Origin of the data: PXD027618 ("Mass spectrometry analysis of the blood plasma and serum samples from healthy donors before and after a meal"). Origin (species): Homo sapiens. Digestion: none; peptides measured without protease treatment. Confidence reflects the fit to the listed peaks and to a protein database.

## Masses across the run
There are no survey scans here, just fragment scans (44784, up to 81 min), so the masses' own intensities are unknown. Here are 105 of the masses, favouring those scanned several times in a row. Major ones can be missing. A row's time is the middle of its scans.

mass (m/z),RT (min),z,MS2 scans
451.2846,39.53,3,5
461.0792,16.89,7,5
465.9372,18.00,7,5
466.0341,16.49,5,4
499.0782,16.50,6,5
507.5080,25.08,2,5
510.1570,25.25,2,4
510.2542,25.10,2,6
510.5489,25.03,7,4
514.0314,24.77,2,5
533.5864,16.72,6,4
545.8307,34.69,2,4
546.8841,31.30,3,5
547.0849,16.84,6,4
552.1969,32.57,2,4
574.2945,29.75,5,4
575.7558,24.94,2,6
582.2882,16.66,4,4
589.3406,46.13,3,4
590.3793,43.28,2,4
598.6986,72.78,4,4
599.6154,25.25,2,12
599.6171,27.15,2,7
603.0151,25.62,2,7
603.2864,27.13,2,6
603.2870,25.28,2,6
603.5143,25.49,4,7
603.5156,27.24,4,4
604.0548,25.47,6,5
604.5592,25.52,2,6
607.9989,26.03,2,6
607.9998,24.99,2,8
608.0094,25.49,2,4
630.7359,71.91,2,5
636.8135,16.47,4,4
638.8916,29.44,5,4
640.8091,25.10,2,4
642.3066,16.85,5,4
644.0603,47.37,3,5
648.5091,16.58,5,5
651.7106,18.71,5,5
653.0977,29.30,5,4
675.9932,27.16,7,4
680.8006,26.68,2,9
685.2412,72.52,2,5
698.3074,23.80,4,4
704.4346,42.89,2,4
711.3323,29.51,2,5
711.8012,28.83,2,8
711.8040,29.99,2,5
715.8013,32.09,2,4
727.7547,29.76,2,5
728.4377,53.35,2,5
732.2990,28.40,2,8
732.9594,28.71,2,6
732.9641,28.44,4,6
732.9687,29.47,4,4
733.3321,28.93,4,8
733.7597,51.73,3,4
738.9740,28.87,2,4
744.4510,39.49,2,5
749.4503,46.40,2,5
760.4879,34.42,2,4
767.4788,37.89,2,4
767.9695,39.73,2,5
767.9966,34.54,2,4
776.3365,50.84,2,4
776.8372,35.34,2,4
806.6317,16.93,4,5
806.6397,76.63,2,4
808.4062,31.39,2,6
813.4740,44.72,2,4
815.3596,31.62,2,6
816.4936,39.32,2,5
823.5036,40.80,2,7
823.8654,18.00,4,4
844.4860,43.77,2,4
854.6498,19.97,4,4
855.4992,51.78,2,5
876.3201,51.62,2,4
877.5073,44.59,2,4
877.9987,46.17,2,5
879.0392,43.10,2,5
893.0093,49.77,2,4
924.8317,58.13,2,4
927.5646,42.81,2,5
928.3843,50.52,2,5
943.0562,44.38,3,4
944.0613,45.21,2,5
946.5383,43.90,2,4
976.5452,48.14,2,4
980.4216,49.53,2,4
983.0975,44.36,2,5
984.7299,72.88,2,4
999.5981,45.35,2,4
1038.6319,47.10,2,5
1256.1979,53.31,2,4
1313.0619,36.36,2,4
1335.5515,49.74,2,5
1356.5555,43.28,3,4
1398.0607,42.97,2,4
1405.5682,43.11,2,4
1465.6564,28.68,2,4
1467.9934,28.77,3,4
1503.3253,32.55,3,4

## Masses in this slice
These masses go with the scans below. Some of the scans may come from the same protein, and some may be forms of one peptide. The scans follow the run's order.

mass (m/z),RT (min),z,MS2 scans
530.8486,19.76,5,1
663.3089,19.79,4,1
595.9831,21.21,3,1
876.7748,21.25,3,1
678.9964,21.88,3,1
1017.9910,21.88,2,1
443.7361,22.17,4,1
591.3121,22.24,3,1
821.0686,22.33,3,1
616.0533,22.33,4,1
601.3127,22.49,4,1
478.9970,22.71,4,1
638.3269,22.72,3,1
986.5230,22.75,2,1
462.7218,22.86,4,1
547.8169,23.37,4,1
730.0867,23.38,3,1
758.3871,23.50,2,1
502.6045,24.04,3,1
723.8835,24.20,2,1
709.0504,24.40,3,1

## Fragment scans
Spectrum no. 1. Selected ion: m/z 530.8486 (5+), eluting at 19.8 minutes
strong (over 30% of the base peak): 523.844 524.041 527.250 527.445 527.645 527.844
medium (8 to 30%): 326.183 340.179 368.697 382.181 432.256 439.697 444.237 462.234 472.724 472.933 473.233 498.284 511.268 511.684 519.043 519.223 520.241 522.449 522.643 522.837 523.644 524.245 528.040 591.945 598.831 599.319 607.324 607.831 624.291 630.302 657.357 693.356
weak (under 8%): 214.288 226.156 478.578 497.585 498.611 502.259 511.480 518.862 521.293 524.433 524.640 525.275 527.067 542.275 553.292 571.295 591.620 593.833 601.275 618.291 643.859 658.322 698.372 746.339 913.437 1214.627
First choice: GRDRYDDRGSRDYDRGYDSRIG (prob. 0.60) / something unlisted (prob. 0.40)
Ions assigned:
mz,ion
382.18,b6^2
432.26,y4
439.70,b7^2
462.23,y8^2
527.25,prec-H2O^5
527.45,prec-NH3^5
527.65,prec-NH3^5+i
527.84,prec-NH3^5+2i
528.04,prec-NH3^5+3i
591.62,y15^3
601.28,y10^2
630.30,b5-H2O

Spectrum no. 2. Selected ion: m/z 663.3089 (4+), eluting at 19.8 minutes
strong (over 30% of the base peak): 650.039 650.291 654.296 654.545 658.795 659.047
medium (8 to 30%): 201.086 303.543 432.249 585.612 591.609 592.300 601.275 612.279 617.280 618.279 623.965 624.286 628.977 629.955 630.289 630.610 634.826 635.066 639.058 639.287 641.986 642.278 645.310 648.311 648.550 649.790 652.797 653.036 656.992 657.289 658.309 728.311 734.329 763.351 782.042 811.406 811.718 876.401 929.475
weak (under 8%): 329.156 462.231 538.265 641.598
First choice: GRDRYDDRGSRDYDRGYDSRIG (prob. 0.90)
Ions assigned:
mz,ion
329.16,b3
432.25,y4
462.23,y8^2
591.61,y15^3
601.28,y10^2
629.96,y16^3
630.29,y16^3+i
648.31,b5
649.79,y11-H2O^2
650.29,y11-H2O^2+i
658.80,y11^2
659.05,prec-NH3^4
728.31,y12-NH3^2
763.35,b6

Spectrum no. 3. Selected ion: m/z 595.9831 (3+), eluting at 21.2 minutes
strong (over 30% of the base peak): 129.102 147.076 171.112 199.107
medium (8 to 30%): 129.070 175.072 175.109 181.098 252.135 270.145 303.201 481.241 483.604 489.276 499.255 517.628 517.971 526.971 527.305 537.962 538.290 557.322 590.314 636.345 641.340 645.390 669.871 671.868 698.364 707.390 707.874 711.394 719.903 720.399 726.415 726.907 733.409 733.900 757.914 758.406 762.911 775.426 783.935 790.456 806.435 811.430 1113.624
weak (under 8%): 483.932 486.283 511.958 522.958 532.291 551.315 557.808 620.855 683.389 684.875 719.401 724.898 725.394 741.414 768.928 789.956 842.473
First choice: SSPTAAGTPNKETAGLKVG (prob. 0.99)
Ions assigned:
mz,ion
147.08,a2
175.07,b2
175.11,y2
252.14,int(PTA-H2O)
270.15,int(PTA)
303.20,y3
499.26,int(PTAAGT)
537.96,y17^3
557.32,y11^2
590.31,prec-NH3^3
636.35,y13^2
645.39,y7
671.87,y14^2
707.39,y15^2
757.91,y16^2
806.44,b17^2
1113.62,y11

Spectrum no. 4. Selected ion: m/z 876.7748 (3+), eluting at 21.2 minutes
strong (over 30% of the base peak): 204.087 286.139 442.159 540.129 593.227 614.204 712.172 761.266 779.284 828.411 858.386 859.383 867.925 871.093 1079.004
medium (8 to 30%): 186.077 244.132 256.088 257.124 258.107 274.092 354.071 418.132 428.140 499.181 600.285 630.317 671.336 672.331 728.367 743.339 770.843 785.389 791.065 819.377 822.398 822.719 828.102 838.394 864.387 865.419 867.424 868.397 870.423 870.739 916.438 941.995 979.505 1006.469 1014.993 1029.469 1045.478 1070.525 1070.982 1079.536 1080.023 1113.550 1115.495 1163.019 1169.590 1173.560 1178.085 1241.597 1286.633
First choice: VEDKQAGEEEKVLKEKEQQQQQ (prob. 0.90)
Ions assigned:
mz,ion
257.12,y2-H2O
258.11,y2-NH3
671.34,b6
728.37,b7
871.09,prec-NH3^3
916.44,y7
942.00,y15-H2O^2
979.51,y16^2
1045.48,y8
1070.53,y18-NH3^2
1113.55,b19^2
1115.50,b10

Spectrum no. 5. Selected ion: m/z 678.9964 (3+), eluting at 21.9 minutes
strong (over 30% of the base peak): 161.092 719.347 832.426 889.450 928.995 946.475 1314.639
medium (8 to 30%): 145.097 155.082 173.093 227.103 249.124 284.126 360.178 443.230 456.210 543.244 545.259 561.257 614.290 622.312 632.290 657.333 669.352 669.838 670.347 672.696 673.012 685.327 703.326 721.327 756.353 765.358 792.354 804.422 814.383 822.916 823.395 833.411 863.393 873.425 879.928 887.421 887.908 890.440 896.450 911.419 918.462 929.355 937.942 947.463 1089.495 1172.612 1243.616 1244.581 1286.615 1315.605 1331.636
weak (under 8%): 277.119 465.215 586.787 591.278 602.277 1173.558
First choice: FESRAQLGGPEAAKSDETAA (prob. 0.99)
Ions assigned:
mz,ion
145.10,int(TA-CO)
155.08,int(GP)
161.09,y2
173.09,int(TA)
227.10,int(PE)
249.12,a2
277.12,b2
360.18,b6^2
545.26,y11^2
586.79,b11^2
591.28,b5
602.28,y13^2
622.31,b12^2
703.33,y7-H2O
719.35,b6
721.33,y7
814.38,b16-NH3^2
822.92,b16^2
832.43,b7
863.39,y9
879.93,y18^2
887.42,b17^2
889.45,b8
937.94,b18^2
946.48,b9
1089.50,y11
1243.62,b12
1314.64,b13

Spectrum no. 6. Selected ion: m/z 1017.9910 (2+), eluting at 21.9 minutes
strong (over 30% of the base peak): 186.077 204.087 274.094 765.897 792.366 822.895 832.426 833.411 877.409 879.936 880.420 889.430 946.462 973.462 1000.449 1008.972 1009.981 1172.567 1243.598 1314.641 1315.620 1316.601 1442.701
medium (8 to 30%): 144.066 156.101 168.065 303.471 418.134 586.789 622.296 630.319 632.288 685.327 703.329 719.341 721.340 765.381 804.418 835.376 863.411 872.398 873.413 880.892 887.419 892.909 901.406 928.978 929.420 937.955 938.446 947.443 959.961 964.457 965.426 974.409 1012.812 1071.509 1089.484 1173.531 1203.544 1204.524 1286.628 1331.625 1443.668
The same neutral mass as scan 5, in a different charge state and at about the same time. Recurring here: scan 5's b11^2, b12, b13, b17^2, b18^2, y7, y9 and y18^2.
First choice: FESRAQLGGPEAAKSDETAA (prob. 0.99)
Ions assigned:
mz,ion
586.79,b11^2
622.30,b12^2
703.33,y7-H2O
719.34,b6
721.34,y7
765.38,b15^2
792.37,y8
822.90,b16^2
832.43,b7
863.41,y9
879.94,y18^2
887.42,b17^2
929.42,b18-NH3^2
937.96,b18^2
946.46,b9
964.46,b19-H2O^2
973.46,b19^2
1008.97,prec-H2O^2
1071.51,y11-H2O
1172.57,b11
1203.54,y13
1243.60,b12
1314.64,b13

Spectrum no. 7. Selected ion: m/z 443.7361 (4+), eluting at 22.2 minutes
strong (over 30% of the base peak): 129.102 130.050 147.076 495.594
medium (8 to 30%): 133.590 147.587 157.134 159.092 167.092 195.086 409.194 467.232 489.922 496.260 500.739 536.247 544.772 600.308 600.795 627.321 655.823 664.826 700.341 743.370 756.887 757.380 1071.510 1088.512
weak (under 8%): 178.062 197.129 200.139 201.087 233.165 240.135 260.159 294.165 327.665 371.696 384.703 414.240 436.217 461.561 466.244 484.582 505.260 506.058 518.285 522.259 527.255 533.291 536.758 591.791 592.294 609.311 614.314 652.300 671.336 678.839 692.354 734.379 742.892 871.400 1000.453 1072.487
First choice: KERQEAEEAKEALLQ (prob. 0.99)
Ions assigned:
mz,ion
130.05,y1-NH3
147.08,y1
200.14,int(AK)
201.09,int(EA)
240.14,b2-H2O
260.16,y2
327.67,b5-NH3^2
371.70,b6^2
414.24,b3
436.22,b7^2
467.23,b12^3
500.74,b8^2
527.26,b9-H2O^2
536.25,b9^2
591.79,b10-NH3^2
592.29,b10-NH3^2+i
600.31,b10^2
655.82,b11-H2O^2
664.83,b11^2
671.34,b5
700.34,b12^2
756.89,b13^2
1000.45,b8
1071.51,b9

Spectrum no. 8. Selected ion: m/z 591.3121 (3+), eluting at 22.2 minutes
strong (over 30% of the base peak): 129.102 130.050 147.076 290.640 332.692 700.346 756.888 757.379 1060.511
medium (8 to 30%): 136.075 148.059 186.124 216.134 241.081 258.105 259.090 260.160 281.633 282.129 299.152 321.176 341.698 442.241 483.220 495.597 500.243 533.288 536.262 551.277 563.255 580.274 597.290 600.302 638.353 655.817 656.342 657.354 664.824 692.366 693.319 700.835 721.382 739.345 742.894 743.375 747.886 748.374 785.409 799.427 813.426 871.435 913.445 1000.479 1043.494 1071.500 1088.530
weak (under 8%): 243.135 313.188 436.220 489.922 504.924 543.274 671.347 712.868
The same neutral mass as scan 7, in a different charge state and at about the same time. Recurring here: that scan's b7^2, b9, b10^2, b11^2, b12^2, b13^2, y1 and y2.
First choice: KERQEAEEAKEALLQ (prob. 0.99)
Ions assigned:
mz,ion
130.05,y1-NH3
147.08,y1
243.14,y2-NH3
260.16,y2
436.22,b7^2
442.24,y8-H2O^2
536.26,b9^2
600.30,b10^2
655.82,b11-H2O^2
664.82,b11^2
671.35,b5
700.35,b12^2
747.89,b13-H2O^2
748.37,b13-NH3^2
756.89,b13^2
813.43,b14^2
871.44,b7
1000.48,b8
1071.50,b9

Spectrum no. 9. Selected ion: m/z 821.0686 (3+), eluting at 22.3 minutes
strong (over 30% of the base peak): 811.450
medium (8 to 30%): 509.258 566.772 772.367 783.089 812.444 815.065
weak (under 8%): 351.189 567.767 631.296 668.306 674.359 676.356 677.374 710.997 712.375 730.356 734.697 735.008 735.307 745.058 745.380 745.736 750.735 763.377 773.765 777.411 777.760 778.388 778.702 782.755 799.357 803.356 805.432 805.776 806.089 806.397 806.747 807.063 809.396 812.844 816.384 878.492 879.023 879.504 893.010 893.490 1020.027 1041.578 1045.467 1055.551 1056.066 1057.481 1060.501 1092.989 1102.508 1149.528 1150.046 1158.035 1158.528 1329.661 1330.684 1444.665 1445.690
First choice: KSREGSRTDDEVVQREEEAIQ (prob. 0.90)
Ions assigned:
mz,ion
509.26,b9^2
566.77,b10^2
631.30,b11^2
730.36,b13^2
815.07,prec-H2O^3
1045.47,y18^2
1057.48,b18-NH3^2
1092.99,b19-NH3^2
1158.04,y20-H2O^2
1158.53,y20-NH3^2
1329.66,y11
1444.67,y12

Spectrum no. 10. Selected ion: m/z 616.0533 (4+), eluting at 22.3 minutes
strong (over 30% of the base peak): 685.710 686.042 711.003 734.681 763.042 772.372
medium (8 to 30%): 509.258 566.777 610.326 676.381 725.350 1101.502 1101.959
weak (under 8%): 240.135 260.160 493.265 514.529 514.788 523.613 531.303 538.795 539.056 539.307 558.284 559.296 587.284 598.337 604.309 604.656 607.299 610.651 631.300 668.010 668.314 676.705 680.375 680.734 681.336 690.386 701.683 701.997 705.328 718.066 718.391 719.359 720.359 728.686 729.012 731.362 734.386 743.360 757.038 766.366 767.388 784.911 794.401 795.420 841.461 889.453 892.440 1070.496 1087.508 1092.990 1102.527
Same neutral mass as scan 9, at another charge and at about the same time. Recurring here: scan 9's b9^2, b10^2 and b11^2.
First choice: KSREGSRTDDEVVQREEEAIQ (prob. 0.90)
Ions assigned:
mz,ion
260.16,y2
509.26,b9^2
566.78,b10^2
631.30,b11^2
711.00,b18^3
734.68,b19^3
772.37,b20^3
794.40,b14^2
1092.99,b19-NH3^2
1101.50,b19^2

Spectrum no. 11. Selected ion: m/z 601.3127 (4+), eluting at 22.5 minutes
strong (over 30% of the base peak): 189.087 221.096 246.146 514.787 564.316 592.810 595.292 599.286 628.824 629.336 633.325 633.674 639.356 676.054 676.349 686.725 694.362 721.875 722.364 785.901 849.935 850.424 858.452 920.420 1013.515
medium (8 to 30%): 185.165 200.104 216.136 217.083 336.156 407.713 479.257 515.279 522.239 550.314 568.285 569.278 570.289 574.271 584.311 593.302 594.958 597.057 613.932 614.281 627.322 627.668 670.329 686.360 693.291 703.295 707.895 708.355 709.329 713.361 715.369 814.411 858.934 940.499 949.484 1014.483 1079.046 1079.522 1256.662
First choice: ARQKKESEAVEWQQKAQMVQ (prob. 0.99)
Ions assigned:
mz,ion
246.15,y2
479.26,b8^2
514.79,b9^2
564.32,b10^2
597.06,prec-NH3^4
628.82,b11^2
633.33,b16^3
713.36,b12-NH3^2
721.88,b12^2
785.90,b13^2
849.94,b14^2
940.50,b8-NH3
949.48,b16^2
1013.52,b17^2
1079.05,b18^2
1079.52,y18-NH3^2
1256.66,b11

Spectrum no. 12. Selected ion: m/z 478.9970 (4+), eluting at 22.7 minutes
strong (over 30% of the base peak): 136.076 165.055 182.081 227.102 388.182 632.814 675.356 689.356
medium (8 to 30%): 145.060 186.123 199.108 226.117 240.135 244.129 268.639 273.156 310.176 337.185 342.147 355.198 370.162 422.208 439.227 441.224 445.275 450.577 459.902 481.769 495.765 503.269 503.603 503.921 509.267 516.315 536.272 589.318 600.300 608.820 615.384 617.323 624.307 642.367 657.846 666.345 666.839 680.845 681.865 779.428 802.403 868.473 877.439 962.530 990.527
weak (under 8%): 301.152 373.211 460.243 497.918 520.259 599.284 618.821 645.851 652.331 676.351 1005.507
First choice: SGKDPNHFRPAGLPEKY (prob. 0.99)
Ions assigned:
mz,ion
136.08,immonium Y
145.06,b2
182.08,y1
186.12,int(GK)
199.11,int(PE-CO)
226.12,int(PAG)
227.10,int(PE)
244.13,int(KD)
268.64,y4^2
273.16,b3
301.15,int(GKD)
310.18,y2
337.19,int(PEK-H2O)
355.20,int(PEK)
388.18,b4
422.21,b12^3
439.23,y3
459.90,b13^3
509.27,y13^3
520.26,b9^2
536.27,y4
589.32,y10^2
599.28,b6
624.31,b12-NH3^2
632.81,b12^2
652.33,int(PNHFR)
657.85,y11^2
680.85,b13-NH3^2
689.36,b13^2
802.40,b15^2

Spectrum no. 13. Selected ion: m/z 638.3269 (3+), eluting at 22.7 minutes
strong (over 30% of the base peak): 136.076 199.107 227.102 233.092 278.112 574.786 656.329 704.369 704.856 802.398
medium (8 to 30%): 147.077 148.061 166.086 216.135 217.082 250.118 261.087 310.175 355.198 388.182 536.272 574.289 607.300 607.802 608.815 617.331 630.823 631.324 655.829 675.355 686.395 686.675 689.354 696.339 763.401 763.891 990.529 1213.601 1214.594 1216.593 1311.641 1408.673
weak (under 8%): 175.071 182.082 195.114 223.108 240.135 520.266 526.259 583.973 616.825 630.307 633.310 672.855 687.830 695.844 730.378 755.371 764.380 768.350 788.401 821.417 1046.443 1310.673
Same neutral mass as scan 12, in a different charge state and at about the same time. Shared peaks include scan 12's b4, b9^2, b13^2, b15^2, y1, y2 and y4.
First choice: SGKDPNHFRPAGLPEKY (prob. 0.90)
Ions assigned:
mz,ion
136.08,immonium Y
147.08,y2-NH3^2
182.08,y1
310.18,y2
355.20,int(PEK)
388.18,b4
520.27,b9^2
536.27,y4
689.35,b13^2
763.40,y13^2
802.40,b15^2

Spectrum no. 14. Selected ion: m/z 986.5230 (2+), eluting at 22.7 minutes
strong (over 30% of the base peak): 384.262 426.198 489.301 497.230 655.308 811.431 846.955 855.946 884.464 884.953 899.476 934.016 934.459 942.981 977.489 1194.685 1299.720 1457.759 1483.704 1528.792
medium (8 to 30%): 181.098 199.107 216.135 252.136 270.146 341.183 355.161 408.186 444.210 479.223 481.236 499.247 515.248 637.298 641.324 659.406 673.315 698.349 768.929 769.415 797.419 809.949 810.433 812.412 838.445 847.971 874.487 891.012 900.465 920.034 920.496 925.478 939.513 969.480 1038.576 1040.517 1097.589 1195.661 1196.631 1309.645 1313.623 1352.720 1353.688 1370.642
First choice: SSPTAAGTPNKETAGLKVGVS (prob. 0.99)
Ions assigned:
mz,ion
355.16,b4-H2O
426.20,b5-H2O
444.21,b5
489.30,y5
497.23,b6-H2O
499.25,int(PTAAGT)
515.25,b6
641.32,int(PNKETA)
655.31,b8-H2O
659.41,y7
673.32,b8
797.42,b17-H2O^2
846.96,b18-H2O^2
855.95,b18^2
884.46,b19^2
899.48,y19^2
925.48,b20-NH3^2
934.02,b20^2
1299.72,y13
1313.62,b14
1370.64,b15

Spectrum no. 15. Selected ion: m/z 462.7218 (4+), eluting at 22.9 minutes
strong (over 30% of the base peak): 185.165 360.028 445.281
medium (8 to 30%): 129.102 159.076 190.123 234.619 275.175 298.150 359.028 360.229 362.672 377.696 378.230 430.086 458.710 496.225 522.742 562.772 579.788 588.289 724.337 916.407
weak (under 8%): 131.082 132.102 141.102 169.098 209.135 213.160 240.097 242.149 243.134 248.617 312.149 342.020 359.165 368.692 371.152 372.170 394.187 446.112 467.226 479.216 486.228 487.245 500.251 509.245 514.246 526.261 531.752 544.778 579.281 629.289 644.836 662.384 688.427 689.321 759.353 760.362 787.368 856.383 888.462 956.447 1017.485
First choice: SRDHLDPASDVRDDHL (prob. 0.90)
Ions assigned:
mz,ion
132.10,y1
248.62,b4^2
298.15,b8^3
359.17,b3
362.67,b6^2
368.69,y6-H2O^2
377.70,y6^2
496.23,b4
514.25,y9^2
562.77,y10^2
724.34,b6
956.45,y8

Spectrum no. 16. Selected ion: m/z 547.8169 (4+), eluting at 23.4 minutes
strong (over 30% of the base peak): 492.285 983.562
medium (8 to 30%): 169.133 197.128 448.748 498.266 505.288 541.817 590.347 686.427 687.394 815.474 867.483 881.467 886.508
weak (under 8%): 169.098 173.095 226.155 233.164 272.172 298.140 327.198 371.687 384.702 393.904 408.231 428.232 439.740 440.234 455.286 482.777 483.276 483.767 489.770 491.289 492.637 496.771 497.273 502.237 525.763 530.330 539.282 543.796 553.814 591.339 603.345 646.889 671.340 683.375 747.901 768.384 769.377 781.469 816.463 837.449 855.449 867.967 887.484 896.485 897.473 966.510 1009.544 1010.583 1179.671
First choice: KPTKPAASDLPVPAEGVRNIK (prob. 0.99)
Ions assigned:
mz,ion
169.10,int(PA)
169.13,int(PV-CO)
197.13,int(PV)
226.16,b2
298.14,int(PAE)
327.20,b3
393.90,y11^3
439.74,b9-H2O^2
440.23,b9-NH3^2
448.75,b9^2
483.28,y9-H2O^2
483.77,y9-NH3^2
492.29,y9^2
496.77,b10-NH3^2
505.29,b10^2
541.82,y10^2
553.81,b11^2
590.35,y11^2
603.35,b12^2
646.89,y12^2
686.43,y6
687.39,b14^2
815.47,y7
867.48,y17^2
886.51,y8
896.49,b9
983.56,y9
1179.67,y11

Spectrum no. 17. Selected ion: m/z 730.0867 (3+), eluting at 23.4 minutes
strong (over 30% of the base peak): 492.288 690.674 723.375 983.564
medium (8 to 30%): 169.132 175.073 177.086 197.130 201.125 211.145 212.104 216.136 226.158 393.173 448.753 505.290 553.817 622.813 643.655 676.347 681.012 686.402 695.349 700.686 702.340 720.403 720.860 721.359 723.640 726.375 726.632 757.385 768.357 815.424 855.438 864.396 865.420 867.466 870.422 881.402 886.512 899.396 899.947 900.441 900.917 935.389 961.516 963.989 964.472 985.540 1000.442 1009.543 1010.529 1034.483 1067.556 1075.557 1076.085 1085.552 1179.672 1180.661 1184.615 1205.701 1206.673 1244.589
The same neutral mass as scan 16, in a different charge state and at about the same time. Recurring here: scan 16's b9^2, b10^2, b11^2, y8, y9, y9^2, y11 and y17^2.
First choice: KPTKPAASDLPVPAEGVRNIK (prob. 0.90)
Ions assigned:
mz,ion
226.16,b2
448.75,b9^2
492.29,y9^2
505.29,b10^2
553.82,b11^2
867.47,y17^2
886.51,y8
983.56,y9
1179.67,y11
1205.70,b12

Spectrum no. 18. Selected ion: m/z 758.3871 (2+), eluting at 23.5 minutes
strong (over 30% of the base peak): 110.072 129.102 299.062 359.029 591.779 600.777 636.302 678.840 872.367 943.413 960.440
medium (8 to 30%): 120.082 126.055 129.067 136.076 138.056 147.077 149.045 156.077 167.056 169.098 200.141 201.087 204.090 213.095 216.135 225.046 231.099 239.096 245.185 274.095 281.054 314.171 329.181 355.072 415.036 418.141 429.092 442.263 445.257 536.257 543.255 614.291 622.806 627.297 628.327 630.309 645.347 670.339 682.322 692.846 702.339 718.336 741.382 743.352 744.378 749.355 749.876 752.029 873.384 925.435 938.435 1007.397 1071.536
First choice: ERQEAEEAKEALL (prob. 0.98)
Ions assigned:
mz,ion
245.19,y2
314.17,int(EAL)
329.18,int(EAK)
442.26,int(KEAL)
445.26,y4
536.26,b9^2
543.26,b4
591.78,b10-H2O^2
600.78,b10^2
614.29,b5
627.30,b11-H2O^2
636.30,b11^2
692.85,b12^2
749.88,prec-NH3^2
872.37,b7
943.41,b8

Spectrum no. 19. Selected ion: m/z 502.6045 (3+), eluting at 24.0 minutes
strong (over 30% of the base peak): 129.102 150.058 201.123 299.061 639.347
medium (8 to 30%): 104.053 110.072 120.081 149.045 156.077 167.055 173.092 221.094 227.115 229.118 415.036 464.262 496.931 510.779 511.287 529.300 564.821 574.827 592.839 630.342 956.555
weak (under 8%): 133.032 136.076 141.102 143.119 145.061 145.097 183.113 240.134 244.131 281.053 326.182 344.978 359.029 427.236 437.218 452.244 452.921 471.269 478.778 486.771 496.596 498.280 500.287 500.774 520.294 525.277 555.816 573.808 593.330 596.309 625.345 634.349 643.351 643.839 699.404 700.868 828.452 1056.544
First choice: DLEKTRAELKTAM (prob. 0.99)
Ions assigned:
mz,ion
104.05,immonium M
150.06,y1
201.12,a2
221.09,y2
229.12,b2
464.26,y12^3
496.60,prec-H2O^3
496.93,prec-NH3^3
510.78,y9^2
574.83,y10^2
592.84,b10^2
630.34,y11-H2O^2
634.35,b11-H2O^2
639.35,y11^2

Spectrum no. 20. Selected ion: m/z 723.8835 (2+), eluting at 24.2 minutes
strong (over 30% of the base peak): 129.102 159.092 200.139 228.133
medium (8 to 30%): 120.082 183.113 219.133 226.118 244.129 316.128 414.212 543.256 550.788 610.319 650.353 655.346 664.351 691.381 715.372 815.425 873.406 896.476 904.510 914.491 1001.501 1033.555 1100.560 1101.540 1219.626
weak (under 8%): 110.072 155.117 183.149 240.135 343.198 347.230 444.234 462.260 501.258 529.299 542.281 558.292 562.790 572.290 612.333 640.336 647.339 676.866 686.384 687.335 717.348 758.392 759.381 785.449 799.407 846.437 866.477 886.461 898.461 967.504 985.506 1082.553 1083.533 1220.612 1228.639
First choice: NLWEKQSVDKVT (prob. 0.99)
Ions assigned:
mz,ion
159.09,immonium W
200.14,a2
219.13,y2
228.13,b2
244.13,int(DK)
316.13,int(WE)
343.20,int(VDK)
347.23,y3
414.21,b3
462.26,y4
543.26,b4
610.32,y10^2
655.35,b11-H2O^2
664.35,b11^2
715.37,prec-NH3^2
758.39,y7-H2O
759.38,y7-NH3
799.41,b6
904.51,y8
967.50,b8-H2O
985.51,b8
1033.56,y9
1219.63,y10
1228.64,b10

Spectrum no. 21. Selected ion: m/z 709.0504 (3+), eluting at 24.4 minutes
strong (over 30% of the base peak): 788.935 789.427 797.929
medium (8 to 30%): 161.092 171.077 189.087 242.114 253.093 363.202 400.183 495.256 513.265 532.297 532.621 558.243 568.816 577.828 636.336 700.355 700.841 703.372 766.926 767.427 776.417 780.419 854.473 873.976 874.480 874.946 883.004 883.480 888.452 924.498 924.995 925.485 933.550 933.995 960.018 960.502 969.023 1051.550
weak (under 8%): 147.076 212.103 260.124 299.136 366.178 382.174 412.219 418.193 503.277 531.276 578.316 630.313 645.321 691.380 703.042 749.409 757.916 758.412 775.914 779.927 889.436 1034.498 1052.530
First choice: TSATGLPTLEPAPVRRDRST (prob. 0.90)
Ions assigned:
mz,ion
161.09,a2
171.08,b2-H2O
189.09,b2
242.11,b3-H2O
260.12,b3
363.20,y3
400.18,b5-H2O
418.19,b5
513.27,b6-H2O
531.28,b6
568.82,y10-H2O^2
577.83,y10^2
703.04,prec-H2O^3
703.37,prec-NH3^3
749.41,y13^2
788.94,y14-H2O^2
789.43,y14-NH3^2
797.93,y14^2
854.47,y15^2
873.98,y16-H2O^2
874.48,y16-NH3^2
883.00,y16^2
924.50,y17-H2O^2
925.00,y17-NH3^2
960.02,b18^2
960.50,y18-NH3^2
969.02,y18^2

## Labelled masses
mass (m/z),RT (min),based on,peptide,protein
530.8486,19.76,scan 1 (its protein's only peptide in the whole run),GRDRYDDRGSRDYDRGYDSRIG (uncertain),"EIF4B, if the peptide is right (rests on one peptide)"
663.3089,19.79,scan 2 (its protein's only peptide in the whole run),GRDRYDDRGSRDYDRGYDSRIG,EIF4B (rests on one peptide)
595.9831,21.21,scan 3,SSPTAAGTPNKETAGLKVG,CALD1
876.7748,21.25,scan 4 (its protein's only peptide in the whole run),VEDKQAGEEEKVLKEKEQQQQQ,ABCF1 (rests on one peptide)
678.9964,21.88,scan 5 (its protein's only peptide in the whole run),FESRAQLGGPEAAKSDETAA,HSPB1 (rests on one peptide)
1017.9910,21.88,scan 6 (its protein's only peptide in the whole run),FESRAQLGGPEAAKSDETAA,HSPB1 (rests on one peptide)
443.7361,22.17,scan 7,KERQEAEEAKEALLQ,MSN
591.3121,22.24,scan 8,KERQEAEEAKEALLQ,MSN
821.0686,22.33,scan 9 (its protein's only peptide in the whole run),KSREGSRTDDEVVQREEEAIQ,HSP90B1 (rests on one peptide)
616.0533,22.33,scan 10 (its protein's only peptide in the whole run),KSREGSRTDDEVVQREEEAIQ,HSP90B1 (rests on one peptide)
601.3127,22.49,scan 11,ARQKKESEAVEWQQKAQMVQ,MSN
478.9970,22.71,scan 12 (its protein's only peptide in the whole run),SGKDPNHFRPAGLPEKY,SAA1 (rests on one peptide)
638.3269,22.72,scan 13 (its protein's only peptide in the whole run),SGKDPNHFRPAGLPEKY,SAA1 (rests on one peptide)
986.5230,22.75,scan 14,SSPTAAGTPNKETAGLKVGVS,CALD1
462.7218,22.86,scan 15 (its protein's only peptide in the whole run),SRDHLDPASDVRDDHL,TRIM58 (rests on one peptide)
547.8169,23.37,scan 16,KPTKPAASDLPVPAEGVRNIK,CALD1
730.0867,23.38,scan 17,KPTKPAASDLPVPAEGVRNIK,CALD1
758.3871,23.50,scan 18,ERQEAEEAKEALL,MSN
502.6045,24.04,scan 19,DLEKTRAELKTAM,MSN
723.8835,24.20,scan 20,NLWEKQSVDKVT,CALD1
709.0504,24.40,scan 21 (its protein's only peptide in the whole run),TSATGLPTLEPAPVRRDRST,PDE3A (rests on one peptide)

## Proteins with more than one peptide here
- Scans 3, 14, 16, 17 and 20: 4 peptides of Caldesmon (CALD1, Q05682). These scans cover residues 693-713, 723-743 and 777-788 of its 793 residues.
- Scans 7, 8, 11, 18 and 19: 4 peptides of Moesin (MSN, P26038). These scans cover residues 391-405, 434-453 and 455-467 of its 577 residues.